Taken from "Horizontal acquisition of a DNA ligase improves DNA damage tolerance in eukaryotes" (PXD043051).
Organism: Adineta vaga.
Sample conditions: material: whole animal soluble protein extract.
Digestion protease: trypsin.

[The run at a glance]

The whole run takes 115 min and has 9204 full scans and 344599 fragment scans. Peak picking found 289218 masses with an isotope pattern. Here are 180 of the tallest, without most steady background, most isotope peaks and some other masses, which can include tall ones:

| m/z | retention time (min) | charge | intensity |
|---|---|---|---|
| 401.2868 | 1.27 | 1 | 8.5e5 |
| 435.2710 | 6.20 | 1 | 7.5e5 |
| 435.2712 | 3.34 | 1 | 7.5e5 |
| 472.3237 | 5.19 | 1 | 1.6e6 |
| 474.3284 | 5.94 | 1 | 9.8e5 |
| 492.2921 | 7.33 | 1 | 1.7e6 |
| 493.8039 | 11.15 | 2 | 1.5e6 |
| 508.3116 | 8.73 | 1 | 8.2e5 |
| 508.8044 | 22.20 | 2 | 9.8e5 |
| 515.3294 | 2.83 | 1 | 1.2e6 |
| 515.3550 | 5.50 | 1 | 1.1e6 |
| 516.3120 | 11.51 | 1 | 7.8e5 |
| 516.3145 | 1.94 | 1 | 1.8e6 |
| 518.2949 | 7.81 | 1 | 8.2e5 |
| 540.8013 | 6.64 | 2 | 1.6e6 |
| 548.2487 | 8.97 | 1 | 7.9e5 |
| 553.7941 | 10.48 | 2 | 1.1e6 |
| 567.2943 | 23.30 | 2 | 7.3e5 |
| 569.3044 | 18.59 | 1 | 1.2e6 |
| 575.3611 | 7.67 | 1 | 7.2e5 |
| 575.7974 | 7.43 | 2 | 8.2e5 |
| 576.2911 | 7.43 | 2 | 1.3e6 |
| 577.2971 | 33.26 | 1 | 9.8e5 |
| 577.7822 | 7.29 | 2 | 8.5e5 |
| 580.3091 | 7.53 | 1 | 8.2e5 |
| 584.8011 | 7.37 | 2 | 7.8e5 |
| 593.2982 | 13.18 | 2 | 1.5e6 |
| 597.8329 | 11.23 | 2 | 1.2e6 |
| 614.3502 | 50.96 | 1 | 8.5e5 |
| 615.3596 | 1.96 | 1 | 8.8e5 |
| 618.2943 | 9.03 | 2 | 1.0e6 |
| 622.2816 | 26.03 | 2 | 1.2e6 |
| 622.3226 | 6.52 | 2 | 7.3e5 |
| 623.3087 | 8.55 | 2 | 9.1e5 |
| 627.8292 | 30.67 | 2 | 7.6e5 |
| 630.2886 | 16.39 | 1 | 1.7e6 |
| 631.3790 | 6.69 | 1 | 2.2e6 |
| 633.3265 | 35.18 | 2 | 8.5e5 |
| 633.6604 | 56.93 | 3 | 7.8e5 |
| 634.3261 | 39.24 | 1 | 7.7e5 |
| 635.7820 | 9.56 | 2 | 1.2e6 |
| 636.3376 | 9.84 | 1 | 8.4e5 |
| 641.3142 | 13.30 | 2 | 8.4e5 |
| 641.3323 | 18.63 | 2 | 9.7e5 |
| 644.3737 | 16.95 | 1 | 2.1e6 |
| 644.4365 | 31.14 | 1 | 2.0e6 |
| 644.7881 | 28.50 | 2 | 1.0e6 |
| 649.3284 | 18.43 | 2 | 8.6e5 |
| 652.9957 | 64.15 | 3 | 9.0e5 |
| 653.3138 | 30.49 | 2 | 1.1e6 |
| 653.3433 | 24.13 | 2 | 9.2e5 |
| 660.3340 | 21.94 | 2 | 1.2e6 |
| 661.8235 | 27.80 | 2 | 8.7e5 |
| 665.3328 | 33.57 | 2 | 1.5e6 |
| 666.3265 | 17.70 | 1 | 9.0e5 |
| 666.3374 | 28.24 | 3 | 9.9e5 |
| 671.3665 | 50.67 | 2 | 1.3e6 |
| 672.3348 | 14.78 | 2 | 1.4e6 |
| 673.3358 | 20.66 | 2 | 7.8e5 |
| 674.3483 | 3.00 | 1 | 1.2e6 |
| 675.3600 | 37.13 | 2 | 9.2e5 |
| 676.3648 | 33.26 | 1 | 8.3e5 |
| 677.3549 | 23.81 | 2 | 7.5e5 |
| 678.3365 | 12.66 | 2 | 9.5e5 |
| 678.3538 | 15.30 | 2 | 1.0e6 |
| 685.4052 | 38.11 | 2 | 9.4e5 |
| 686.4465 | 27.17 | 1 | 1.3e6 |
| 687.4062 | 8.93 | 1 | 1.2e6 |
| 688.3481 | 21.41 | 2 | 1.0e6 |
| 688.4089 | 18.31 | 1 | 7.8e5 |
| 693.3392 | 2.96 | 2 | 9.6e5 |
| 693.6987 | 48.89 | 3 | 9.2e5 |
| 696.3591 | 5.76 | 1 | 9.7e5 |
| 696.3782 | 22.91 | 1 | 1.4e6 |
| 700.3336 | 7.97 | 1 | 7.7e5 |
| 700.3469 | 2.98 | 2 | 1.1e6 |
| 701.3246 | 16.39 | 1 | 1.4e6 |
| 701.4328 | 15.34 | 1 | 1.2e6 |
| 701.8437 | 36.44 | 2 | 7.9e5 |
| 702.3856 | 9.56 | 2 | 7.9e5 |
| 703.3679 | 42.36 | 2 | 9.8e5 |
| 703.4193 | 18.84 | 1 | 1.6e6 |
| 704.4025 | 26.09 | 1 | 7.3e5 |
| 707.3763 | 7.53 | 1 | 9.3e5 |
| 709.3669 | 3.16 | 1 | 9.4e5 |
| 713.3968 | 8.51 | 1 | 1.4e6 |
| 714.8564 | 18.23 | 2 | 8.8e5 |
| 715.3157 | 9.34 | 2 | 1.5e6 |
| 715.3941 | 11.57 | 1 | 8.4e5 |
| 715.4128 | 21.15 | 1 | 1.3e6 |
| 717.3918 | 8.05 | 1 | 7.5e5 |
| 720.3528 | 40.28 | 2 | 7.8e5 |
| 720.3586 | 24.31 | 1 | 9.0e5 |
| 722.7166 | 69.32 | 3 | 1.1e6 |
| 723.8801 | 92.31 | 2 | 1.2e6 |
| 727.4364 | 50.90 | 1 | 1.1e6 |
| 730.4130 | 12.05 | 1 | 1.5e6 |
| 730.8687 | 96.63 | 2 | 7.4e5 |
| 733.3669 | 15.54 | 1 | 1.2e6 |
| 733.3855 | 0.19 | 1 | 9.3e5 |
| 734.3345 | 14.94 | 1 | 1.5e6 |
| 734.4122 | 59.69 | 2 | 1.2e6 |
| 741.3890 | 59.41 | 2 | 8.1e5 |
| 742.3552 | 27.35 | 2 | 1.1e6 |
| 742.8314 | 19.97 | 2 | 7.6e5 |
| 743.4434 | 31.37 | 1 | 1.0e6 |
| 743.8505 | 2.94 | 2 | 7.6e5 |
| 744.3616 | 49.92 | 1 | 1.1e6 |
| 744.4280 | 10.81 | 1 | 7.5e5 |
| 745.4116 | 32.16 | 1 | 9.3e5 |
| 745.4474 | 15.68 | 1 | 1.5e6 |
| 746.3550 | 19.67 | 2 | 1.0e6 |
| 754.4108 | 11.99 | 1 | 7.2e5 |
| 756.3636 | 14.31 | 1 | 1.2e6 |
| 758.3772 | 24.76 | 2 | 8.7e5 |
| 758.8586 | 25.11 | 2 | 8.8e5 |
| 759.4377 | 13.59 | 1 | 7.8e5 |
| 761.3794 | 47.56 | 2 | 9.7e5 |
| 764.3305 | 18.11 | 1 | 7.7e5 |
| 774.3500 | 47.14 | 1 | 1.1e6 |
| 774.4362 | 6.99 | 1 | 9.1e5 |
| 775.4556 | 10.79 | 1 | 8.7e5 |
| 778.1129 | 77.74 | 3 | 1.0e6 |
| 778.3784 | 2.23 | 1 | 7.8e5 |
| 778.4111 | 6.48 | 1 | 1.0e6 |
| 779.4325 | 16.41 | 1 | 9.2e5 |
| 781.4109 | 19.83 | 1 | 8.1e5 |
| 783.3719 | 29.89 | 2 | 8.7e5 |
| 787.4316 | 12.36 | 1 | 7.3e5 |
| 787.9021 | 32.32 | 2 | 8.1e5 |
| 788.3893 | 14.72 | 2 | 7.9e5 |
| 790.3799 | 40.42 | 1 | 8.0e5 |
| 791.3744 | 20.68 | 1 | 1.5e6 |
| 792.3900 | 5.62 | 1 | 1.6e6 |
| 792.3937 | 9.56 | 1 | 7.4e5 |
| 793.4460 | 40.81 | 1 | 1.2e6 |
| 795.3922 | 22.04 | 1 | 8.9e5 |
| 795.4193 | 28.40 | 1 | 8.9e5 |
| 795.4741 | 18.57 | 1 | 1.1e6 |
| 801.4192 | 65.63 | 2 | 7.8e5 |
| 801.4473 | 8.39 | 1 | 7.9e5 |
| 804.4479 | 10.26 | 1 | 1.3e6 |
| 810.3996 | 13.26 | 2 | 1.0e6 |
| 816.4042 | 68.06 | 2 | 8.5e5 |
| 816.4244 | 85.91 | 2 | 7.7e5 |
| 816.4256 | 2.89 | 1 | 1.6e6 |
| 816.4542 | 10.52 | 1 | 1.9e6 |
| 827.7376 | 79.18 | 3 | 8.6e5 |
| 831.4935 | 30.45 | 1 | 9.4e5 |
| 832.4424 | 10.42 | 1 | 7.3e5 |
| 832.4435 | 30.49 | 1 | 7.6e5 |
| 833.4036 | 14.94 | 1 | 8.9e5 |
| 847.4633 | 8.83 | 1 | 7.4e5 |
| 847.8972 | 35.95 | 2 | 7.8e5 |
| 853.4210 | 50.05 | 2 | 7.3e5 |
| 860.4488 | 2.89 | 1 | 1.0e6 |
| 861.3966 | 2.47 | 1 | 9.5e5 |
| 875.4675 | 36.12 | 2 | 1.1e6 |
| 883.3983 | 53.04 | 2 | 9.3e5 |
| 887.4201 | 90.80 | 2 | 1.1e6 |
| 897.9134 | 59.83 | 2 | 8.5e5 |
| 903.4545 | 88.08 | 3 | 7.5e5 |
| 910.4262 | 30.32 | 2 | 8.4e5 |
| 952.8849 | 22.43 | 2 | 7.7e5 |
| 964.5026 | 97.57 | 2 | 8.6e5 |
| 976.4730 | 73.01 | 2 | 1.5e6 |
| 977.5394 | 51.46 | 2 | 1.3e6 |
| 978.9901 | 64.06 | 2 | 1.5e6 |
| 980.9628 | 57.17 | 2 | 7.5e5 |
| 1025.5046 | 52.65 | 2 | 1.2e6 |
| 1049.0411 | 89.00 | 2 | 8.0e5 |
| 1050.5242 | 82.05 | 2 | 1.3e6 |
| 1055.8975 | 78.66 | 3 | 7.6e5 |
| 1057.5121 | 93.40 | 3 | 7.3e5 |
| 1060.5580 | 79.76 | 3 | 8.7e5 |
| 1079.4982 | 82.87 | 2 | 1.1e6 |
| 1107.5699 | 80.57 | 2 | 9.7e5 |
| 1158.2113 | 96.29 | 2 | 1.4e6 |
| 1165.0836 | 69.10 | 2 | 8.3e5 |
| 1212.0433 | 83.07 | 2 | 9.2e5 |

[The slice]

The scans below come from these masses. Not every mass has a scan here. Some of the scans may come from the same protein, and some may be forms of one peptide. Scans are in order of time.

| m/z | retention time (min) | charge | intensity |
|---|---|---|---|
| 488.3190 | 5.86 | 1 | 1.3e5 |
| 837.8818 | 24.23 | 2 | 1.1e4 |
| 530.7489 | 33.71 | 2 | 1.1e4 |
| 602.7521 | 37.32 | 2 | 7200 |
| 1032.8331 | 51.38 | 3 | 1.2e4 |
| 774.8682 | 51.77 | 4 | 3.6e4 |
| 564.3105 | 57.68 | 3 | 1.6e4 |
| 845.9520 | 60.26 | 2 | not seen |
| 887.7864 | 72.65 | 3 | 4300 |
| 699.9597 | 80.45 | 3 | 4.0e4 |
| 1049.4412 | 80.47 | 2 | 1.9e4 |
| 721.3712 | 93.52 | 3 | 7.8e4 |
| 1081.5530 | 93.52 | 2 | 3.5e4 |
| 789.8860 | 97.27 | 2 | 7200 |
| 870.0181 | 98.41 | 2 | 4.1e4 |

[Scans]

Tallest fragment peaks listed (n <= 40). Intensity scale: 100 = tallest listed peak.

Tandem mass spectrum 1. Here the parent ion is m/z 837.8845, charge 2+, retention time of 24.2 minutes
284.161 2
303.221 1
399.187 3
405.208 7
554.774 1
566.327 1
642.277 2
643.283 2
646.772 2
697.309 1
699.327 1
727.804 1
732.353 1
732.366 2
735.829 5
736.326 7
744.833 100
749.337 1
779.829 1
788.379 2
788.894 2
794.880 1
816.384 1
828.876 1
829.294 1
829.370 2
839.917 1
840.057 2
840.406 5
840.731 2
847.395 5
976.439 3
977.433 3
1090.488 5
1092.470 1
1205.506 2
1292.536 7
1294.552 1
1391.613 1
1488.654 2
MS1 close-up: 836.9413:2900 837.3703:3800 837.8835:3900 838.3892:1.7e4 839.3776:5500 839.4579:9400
Peak identities:
b3	284.16
int(PVSD)	399.19
y3	405.21
int(PVSDNE)	642.28
y11++	646.77
b7	699.33
y6	732.37
y13-H2O++	735.83
y13-NH3++	736.33
y13++	744.83
p-H2O++	828.88
p-NH3++	829.37
y7	847.40
y8	976.44
y9	1090.49
y10	1205.51
y11	1292.54
y12	1391.61
y13	1488.65
Top hit: SVPVSDNEDNNVTER
ID confidence: confident

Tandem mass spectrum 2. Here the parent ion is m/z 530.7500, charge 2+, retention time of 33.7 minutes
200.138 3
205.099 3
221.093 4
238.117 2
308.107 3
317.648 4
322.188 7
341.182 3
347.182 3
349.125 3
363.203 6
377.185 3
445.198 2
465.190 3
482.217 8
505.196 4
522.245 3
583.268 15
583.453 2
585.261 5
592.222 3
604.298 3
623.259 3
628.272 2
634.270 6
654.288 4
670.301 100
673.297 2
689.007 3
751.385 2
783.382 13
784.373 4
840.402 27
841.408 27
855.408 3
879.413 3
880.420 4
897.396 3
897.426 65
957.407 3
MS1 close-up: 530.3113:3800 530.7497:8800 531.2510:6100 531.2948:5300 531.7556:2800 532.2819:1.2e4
Peak identities:
b2	221.09
int(C(cam)F)	308.11
y2	322.19
y3-NH3	465.19
y3	482.22
p-NH3++	522.25
y4	583.27
y5	670.30
y6	783.38
y7	840.40
y7 13C	841.41
y8-H2O	879.41
y8	897.43
Top hit: YGGISTC(cam)FR
ID confidence: confident

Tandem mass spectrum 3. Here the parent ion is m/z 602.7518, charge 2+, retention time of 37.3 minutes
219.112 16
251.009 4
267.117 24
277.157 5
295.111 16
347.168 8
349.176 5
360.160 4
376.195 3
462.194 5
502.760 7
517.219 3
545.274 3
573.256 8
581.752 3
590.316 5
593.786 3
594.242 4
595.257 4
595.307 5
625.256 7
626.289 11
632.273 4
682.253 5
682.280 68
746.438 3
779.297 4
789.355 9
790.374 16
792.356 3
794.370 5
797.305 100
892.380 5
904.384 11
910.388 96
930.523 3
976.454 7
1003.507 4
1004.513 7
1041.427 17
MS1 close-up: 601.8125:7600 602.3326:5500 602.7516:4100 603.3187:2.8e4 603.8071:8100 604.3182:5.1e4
Peak identities:
a2	267.12
b2	295.11
y3	347.17
int(MID)	360.16
y4	462.19
p-NH3++	594.24
y5	625.26
y6	682.28
y7-H2O	779.30
y7	797.31
y8-H2O	892.38
y8	910.39
y9	1041.43
Top hit: YMIDGYDGDR
ID confidence: confident

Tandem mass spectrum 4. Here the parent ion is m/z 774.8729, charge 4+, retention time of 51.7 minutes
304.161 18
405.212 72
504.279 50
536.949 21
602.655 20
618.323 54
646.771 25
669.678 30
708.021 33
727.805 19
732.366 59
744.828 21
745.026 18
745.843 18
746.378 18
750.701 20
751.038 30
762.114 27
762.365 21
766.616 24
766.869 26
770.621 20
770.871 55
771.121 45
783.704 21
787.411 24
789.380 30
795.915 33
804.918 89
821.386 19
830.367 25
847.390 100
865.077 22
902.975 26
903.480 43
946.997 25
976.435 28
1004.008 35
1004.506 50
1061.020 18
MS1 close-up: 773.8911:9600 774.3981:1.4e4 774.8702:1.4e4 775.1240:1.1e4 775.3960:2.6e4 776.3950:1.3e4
Peak identities:
y2	304.16
y3	405.21
y4	504.28
b15+++	536.95
y5	618.32
y11++	646.77
b19+++	669.68
y6	732.37
y13++	744.83
b14-H2O++	746.38
b21+++	750.70
b21+++ 13C	751.04
p-NH3++++	770.62
p-NH3++++ 13C	770.87
p-NH3++++ 13C2	771.12
b8-NH3	789.38
b15-H2O++	795.92
b15++	804.92
y7-NH3	830.37
y7	847.39
b24+++	865.08
b17++	902.98
b17++ 13C	903.48
y8	976.44
b19++	1004.01
b19++ 13C	1004.51
b20++	1061.02
Top hit: NAALHEIGNIVHH(ox)SVPVSDNEDNNVTER
ID confidence: doubtful
Lower-ranked matches: NAALHEIGNIVH(ox)HSVPVSDNEDNNVTER (doubtful); NAALH(ox)EIGNIVHHSVPVSDNEDNNVTER (doubtful)

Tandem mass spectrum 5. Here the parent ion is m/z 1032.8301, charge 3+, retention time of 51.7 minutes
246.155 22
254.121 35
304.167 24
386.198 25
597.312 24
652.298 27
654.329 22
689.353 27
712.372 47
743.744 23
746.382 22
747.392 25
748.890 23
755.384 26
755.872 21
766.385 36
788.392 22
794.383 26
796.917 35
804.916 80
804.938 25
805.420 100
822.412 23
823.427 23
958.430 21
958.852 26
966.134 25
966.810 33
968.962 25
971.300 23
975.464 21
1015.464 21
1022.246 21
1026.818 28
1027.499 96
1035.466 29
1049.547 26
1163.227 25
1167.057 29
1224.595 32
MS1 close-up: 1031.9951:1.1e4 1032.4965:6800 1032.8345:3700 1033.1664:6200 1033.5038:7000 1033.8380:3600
Peak identities:
y2	304.17
b6	652.30
b14-H2O++	746.38
b7-H2O	747.39
b14++	755.38
b15++	804.92
b15++ 13C	805.42
b8	822.41
y8-H2O	958.43
y18-H2O++	1015.46
p-H2O+++	1026.82
b10	1049.55
Top hit: NAALH(ox)EIGNIVHHSVPVSDNEDNNVTER
ID confidence: doubtful

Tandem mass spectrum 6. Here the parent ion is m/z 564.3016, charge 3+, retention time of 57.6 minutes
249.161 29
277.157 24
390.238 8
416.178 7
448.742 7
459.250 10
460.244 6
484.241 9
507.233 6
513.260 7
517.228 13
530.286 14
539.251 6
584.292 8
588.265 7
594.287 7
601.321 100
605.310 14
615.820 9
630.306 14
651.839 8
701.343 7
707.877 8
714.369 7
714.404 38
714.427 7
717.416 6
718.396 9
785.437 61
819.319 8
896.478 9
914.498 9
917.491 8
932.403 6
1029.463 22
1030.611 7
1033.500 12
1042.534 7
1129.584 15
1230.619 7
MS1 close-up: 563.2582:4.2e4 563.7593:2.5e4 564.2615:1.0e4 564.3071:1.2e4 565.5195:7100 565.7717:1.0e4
Peak identities:
a2	249.16
b2	277.16
b3	390.24
int(SEQA)	416.18
y8-NH3++	448.74
y3	459.25
y4-NH3	513.26
y4	530.29
y5-NH3	584.29
y5	601.32
y11++	615.82
y13++	707.88
y6	714.40
y7	785.44
y8-NH3	896.48
y9	1042.53
y10	1129.58
y11	1230.62
Top hit: YLIATSEQAIAAFHR
ID confidence: confident

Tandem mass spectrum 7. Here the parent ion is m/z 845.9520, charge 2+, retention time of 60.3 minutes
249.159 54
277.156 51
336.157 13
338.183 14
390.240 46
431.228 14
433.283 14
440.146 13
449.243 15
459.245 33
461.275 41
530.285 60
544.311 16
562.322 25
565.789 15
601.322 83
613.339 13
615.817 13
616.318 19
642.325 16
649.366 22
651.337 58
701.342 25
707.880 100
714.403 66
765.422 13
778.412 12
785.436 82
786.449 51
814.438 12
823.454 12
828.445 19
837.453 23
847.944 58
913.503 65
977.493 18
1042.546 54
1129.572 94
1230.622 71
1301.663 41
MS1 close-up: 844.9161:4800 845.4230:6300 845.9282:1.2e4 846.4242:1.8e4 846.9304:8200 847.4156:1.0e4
The same neutral mass as scan 6, at another charge, but 3 min later. Shared peaks include scan 6's y5, y6, y7, y9, y10, y11, y11++ and y13++.
Peak identities:
a2	249.16
b2	277.16
b3	390.24
a4	433.28
y3	459.25
b4	461.28
y4	530.29
b5-H2O	544.31
b5	562.32
y5	601.32
y11++	615.82
y11++ 13C	616.32
y12-H2O++	642.33
b6	649.37
y12++	651.34
y13++	707.88
y6	714.40
b7	778.41
y7	785.44
y8	913.50
b9	977.49
y9	1042.55
y10	1129.57
y11	1230.62
y12	1301.66
Top hit: YLIATSEQAIAAFHR
ID confidence: confident

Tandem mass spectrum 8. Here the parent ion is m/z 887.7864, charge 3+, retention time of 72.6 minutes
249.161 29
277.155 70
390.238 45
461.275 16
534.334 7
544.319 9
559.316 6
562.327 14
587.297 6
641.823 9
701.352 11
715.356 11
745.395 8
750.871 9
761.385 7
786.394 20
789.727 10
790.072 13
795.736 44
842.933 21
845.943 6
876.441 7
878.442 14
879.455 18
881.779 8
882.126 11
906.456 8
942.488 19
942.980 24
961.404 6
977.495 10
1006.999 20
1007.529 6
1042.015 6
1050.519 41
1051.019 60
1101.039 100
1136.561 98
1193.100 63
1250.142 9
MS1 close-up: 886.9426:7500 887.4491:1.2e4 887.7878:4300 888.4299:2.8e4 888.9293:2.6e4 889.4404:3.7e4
Relative to scan 7, this peptide measures about 970.45 Da heavier. Recurring here: scan 7's b2, b3, b4, b5 and b9. Shifted by that mass, divided by the ion's charge: that scan's y11++ to 1101.04 (y19++ here), y12++ to 1136.56 (y20++ here), y13++ to 1193.10 (y21++ here).
Peak identities:
a2	249.16
b2	277.16
b3	390.24
b4	461.28
b5-H2O	544.32
y5	559.32
b5	562.33
y10++	641.82
y11++	715.36
y6	745.40
y12++	750.87
y13++	786.39
y21+++	795.74
y14++	842.93
y15++	878.44
p-H2O+++	881.78
b8	906.46
y16++	942.49
b9	977.50
y17++	1007.00
y18-NH3++	1042.02
y18++	1050.52
y18++ 13C	1051.02
y19++	1101.04
y20++	1136.56
y21++	1193.10
Top hit: YLIATSEQAIAAFHRDEWLAAER
ID confidence: confident

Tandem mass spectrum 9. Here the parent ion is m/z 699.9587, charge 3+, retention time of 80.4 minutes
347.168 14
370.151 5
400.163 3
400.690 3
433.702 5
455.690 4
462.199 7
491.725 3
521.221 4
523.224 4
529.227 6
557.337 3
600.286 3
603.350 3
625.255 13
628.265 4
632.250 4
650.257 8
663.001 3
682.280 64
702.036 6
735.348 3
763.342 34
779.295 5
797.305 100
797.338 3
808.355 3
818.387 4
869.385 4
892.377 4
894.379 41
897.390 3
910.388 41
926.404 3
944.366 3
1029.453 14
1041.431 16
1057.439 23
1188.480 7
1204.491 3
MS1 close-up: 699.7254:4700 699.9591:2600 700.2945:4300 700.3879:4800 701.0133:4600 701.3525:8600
Compared with scan 3, the neutral mass is about 893.37 Da heavier. Recurring here: scan 3's y3, y4, y5, y6, y7, y8 and y9. Moved by the same mass: scan 3's b2 to 1188.48 (b9 here).
Peak identities:
y3	347.17
b3-H2O	370.15
int(HFD)	400.16
y4	462.20
y9++	521.22
int(DLMY)	523.22
b8++	529.23
y5	625.26
b5-H2O	632.25
b5	650.26
y6	682.28
a6	735.35
b6	763.34
y7-H2O	779.30
y7	797.31
y8-H2O	892.38
b7	894.38
y8	910.39
a8	1029.45
y9	1041.43
b8	1057.44
b9	1188.48
y10	1204.49
Top hit: YSHFDLMYMIDGYDGDR
ID confidence: confident

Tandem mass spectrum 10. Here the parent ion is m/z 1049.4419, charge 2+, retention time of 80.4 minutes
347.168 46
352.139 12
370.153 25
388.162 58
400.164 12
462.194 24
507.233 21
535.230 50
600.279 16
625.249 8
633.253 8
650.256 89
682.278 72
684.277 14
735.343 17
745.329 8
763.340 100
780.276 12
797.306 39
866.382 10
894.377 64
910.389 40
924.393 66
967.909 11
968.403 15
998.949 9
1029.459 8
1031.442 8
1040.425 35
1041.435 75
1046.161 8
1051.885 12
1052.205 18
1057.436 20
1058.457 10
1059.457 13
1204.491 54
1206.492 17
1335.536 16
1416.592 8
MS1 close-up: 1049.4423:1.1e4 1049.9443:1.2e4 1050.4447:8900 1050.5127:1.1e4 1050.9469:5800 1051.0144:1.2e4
The same neutral mass as scan 9, in a different charge state and at about the same time. Recurring here: scan 9's b8, y3, y4, y6, y7, y8, y9 and y10.
Peak identities:
y3	347.17
b3-H2O	370.15
b3	388.16
int(HFD)	400.16
y4	462.19
a4	507.23
b4	535.23
b5	650.26
y6	682.28
a6	735.34
b6-H2O	745.33
b6	763.34
y7-NH3	780.28
y7	797.31
a7	866.38
b7	894.38
y8	910.39
y15++	924.39
y16++	967.91
y16++ 13C	968.40
p-H2O++	1040.43
y9	1041.44
b8	1057.44
y10	1204.49
y11	1335.54
b11	1416.59
Top hit: YSHFDLMYMIDGYDGDR
ID confidence: confident

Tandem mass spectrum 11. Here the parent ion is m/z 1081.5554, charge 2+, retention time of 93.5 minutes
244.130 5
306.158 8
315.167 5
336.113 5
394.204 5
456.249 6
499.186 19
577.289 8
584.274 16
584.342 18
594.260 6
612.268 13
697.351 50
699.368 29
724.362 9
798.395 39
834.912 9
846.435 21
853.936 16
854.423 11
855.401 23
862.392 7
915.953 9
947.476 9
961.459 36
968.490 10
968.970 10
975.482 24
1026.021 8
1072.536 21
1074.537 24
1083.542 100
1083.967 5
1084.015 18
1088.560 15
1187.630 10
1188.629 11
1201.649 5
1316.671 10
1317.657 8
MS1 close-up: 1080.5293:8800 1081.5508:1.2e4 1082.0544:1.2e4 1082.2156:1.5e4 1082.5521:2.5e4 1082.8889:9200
Peak identities:
int(DK)	244.13
y2	306.16
b4	456.25
b5	584.34
y5	697.35
b6	699.37
y6	798.40
b7	846.44
y13++	853.94
y7	961.46
b8	975.48
p-H2O++	1072.54
y8	1074.54
b9	1088.56
y9	1187.63
y9 13C	1188.63
b10	1201.65
y10	1316.67
Top hit: ILNDKDFEILYTPFFMR
ID confidence: confident

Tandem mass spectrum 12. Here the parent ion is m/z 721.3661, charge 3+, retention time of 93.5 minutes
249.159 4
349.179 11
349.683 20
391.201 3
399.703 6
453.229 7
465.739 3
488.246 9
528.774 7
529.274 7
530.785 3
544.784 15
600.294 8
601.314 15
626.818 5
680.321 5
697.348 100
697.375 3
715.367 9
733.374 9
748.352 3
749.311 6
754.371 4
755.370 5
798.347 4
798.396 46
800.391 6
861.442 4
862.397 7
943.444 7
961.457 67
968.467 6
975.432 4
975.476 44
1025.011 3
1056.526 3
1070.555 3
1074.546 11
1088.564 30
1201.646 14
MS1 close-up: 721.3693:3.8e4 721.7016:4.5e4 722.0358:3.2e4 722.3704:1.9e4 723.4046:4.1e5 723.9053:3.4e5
Same neutral mass as scan 11, at another charge and at about the same time. The peaks in common include that scan's b8, b9, b10, y5, y6, y7 and y8.
Peak identities:
y5++	349.18
int(KDF)	391.20
y6++	399.70
y3	453.23
b8++	488.25
y8-H2O++	528.77
y8-H2O++ 13C	529.27
b9++	544.78
y4	600.29
y5-NH3	680.32
y5	697.35
p-H2O+++	715.37
b12++	733.37
y6	798.40
y7-H2O	943.44
y7	961.46
y15++	968.47
b8	975.48
y16++	1025.01
y8-H2O	1056.53
b9-H2O	1070.56
y8	1074.55
b9	1088.56
b10	1201.65
Top hit: ILNDKDFEILYTPFFMR
ID confidence: fairly confident

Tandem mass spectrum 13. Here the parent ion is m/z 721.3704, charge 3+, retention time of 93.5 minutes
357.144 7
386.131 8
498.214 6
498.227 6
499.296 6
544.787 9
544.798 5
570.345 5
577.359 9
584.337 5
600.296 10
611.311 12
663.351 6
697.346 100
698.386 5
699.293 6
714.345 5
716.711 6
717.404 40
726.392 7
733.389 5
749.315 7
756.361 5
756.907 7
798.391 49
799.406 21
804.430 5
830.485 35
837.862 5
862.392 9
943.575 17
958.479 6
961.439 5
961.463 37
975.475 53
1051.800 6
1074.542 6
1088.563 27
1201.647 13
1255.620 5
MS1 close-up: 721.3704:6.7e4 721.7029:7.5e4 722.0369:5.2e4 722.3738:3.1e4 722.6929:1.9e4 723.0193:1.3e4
The same neutral mass as scan 11, at another charge and at about the same time. Shared peaks include that scan's b5, b8, b9, b10, y5, y6, y7 and y8.
Peak identities:
b9++	544.79
b5	584.34
y4	600.30
y5	697.35
b12++	733.39
y6	798.39
y7	961.46
b8	975.48
y8	1074.54
b9	1088.56
b10	1201.65
Top hit: ILNDKDFEILYTPFFMR
ID confidence: fairly confident

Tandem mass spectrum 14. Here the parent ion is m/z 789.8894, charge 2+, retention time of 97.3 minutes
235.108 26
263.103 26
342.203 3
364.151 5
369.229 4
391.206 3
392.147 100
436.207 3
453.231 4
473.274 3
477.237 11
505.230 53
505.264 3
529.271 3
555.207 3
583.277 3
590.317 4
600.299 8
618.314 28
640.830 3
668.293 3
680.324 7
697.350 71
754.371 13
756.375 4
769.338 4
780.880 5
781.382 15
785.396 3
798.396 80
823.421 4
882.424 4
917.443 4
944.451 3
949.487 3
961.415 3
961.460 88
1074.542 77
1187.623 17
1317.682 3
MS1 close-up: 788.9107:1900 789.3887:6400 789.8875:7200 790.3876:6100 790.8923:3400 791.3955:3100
Compared with scan 12, the neutral mass is about 583.31 Da lighter. Shared peaks include that scan's y3, y4, y5, y6, y7 and y8.
Peak identities:
a2	235.11
b2	263.10
a3	364.15
b3	392.15
y3-NH3	436.21
y3	453.23
a4	477.24
b4	505.23
y8-NH3++	529.27
y4-NH3	583.28
a5	590.32
y4	600.30
b5	618.31
y5-NH3	680.32
y5	697.35
p-H2O++	780.88
b6	781.38
y6	798.40
b7	882.42
y7	961.46
y8	1074.54
y9	1187.62
Top hit: DFEILYTPFFMR
ID confidence: confident

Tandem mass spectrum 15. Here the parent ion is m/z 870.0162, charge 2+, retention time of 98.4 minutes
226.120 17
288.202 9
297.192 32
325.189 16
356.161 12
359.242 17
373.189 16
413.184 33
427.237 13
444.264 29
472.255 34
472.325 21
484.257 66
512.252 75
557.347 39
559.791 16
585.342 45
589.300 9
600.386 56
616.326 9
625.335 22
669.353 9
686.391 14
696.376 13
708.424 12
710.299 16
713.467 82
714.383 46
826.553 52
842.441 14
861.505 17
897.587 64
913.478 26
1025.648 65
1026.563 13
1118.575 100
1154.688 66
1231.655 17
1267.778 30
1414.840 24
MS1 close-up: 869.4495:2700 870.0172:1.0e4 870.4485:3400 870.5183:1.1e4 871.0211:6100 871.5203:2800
Peak identities:
b3	226.12
y2	288.20
a4	297.19
b4	325.19
y3	359.24
a5	444.26
b5	472.26
y4	472.33
a6	557.35
b6	585.34
y5	600.39
a7	686.39
b7-H2O	696.38
y6	713.47
b7	714.38
y7	826.55
b8	842.44
p-NH3++	861.51
y8	897.59
b9	913.48
y9	1025.65
b10	1026.56
y10	1154.69
y11	1267.78
y12	1414.84
Top hit: GPAVFLEQAIIQLALR
ID confidence: confident

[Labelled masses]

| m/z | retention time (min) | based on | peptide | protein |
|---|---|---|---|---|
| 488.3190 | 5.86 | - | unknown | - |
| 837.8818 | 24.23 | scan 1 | SVPVSDNEDNNVTER | serine--tRNA ligase (A0A814GAL6) |
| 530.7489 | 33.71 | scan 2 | YGGISTC(cam)FR | serine--tRNA ligase (A0A814GAL6) |
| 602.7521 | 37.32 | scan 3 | YMIDGYDGDR | serine--tRNA ligase (A0A814GAL6) |
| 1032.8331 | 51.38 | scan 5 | NAALH(ox)EIGNIVHHSVPVSDNEDNNVTER (only a guess) | serine--tRNA ligase (A0A814GAL6), if the peptide is right |
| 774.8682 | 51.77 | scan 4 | NAALHEIGNIVHH(ox)SVPVSDNEDNNVTER (only a guess) | serine--tRNA ligase (A0A814GAL6), if the peptide is right |
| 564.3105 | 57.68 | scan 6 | YLIATSEQAIAAFHR | serine--tRNA ligase (A0A814GAL6) |
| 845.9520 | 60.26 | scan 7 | YLIATSEQAIAAFHR | serine--tRNA ligase (A0A814GAL6) |
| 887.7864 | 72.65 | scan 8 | YLIATSEQAIAAFHRDEWLAAER | serine--tRNA ligase (A0A814GAL6) |
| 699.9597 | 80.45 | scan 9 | YSHFDLMYMIDGYDGDR | serine--tRNA ligase (A0A814GAL6) |
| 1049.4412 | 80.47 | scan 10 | YSHFDLMYMIDGYDGDR | serine--tRNA ligase (A0A814GAL6) |
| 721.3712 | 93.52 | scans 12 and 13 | ILNDKDFEILYTPFFMR | serine--tRNA ligase (A0A814GAL6) |
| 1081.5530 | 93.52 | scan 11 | ILNDKDFEILYTPFFMR | serine--tRNA ligase (A0A814GAL6) |
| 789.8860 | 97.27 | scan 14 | DFEILYTPFFMR | serine--tRNA ligase (A0A814GAL6) |
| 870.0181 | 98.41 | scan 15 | GPAVFLEQAIIQLALR | serine--tRNA ligase (A0A814GAL6) |

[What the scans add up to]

- Scans 1, 2, 3, 6, 7, 8, 9, 10, 11, 12, 13, 14 and 15: 9 peptides of serine--tRNA ligase (EDS130_LOCUS10257, A0A814GAL6, Adineta ricciae). These scans cover residues 143-157, 168-184, 198-230, 266-288 and 293-301 of its 488 residues. Scans 4 and 5 may belong here too.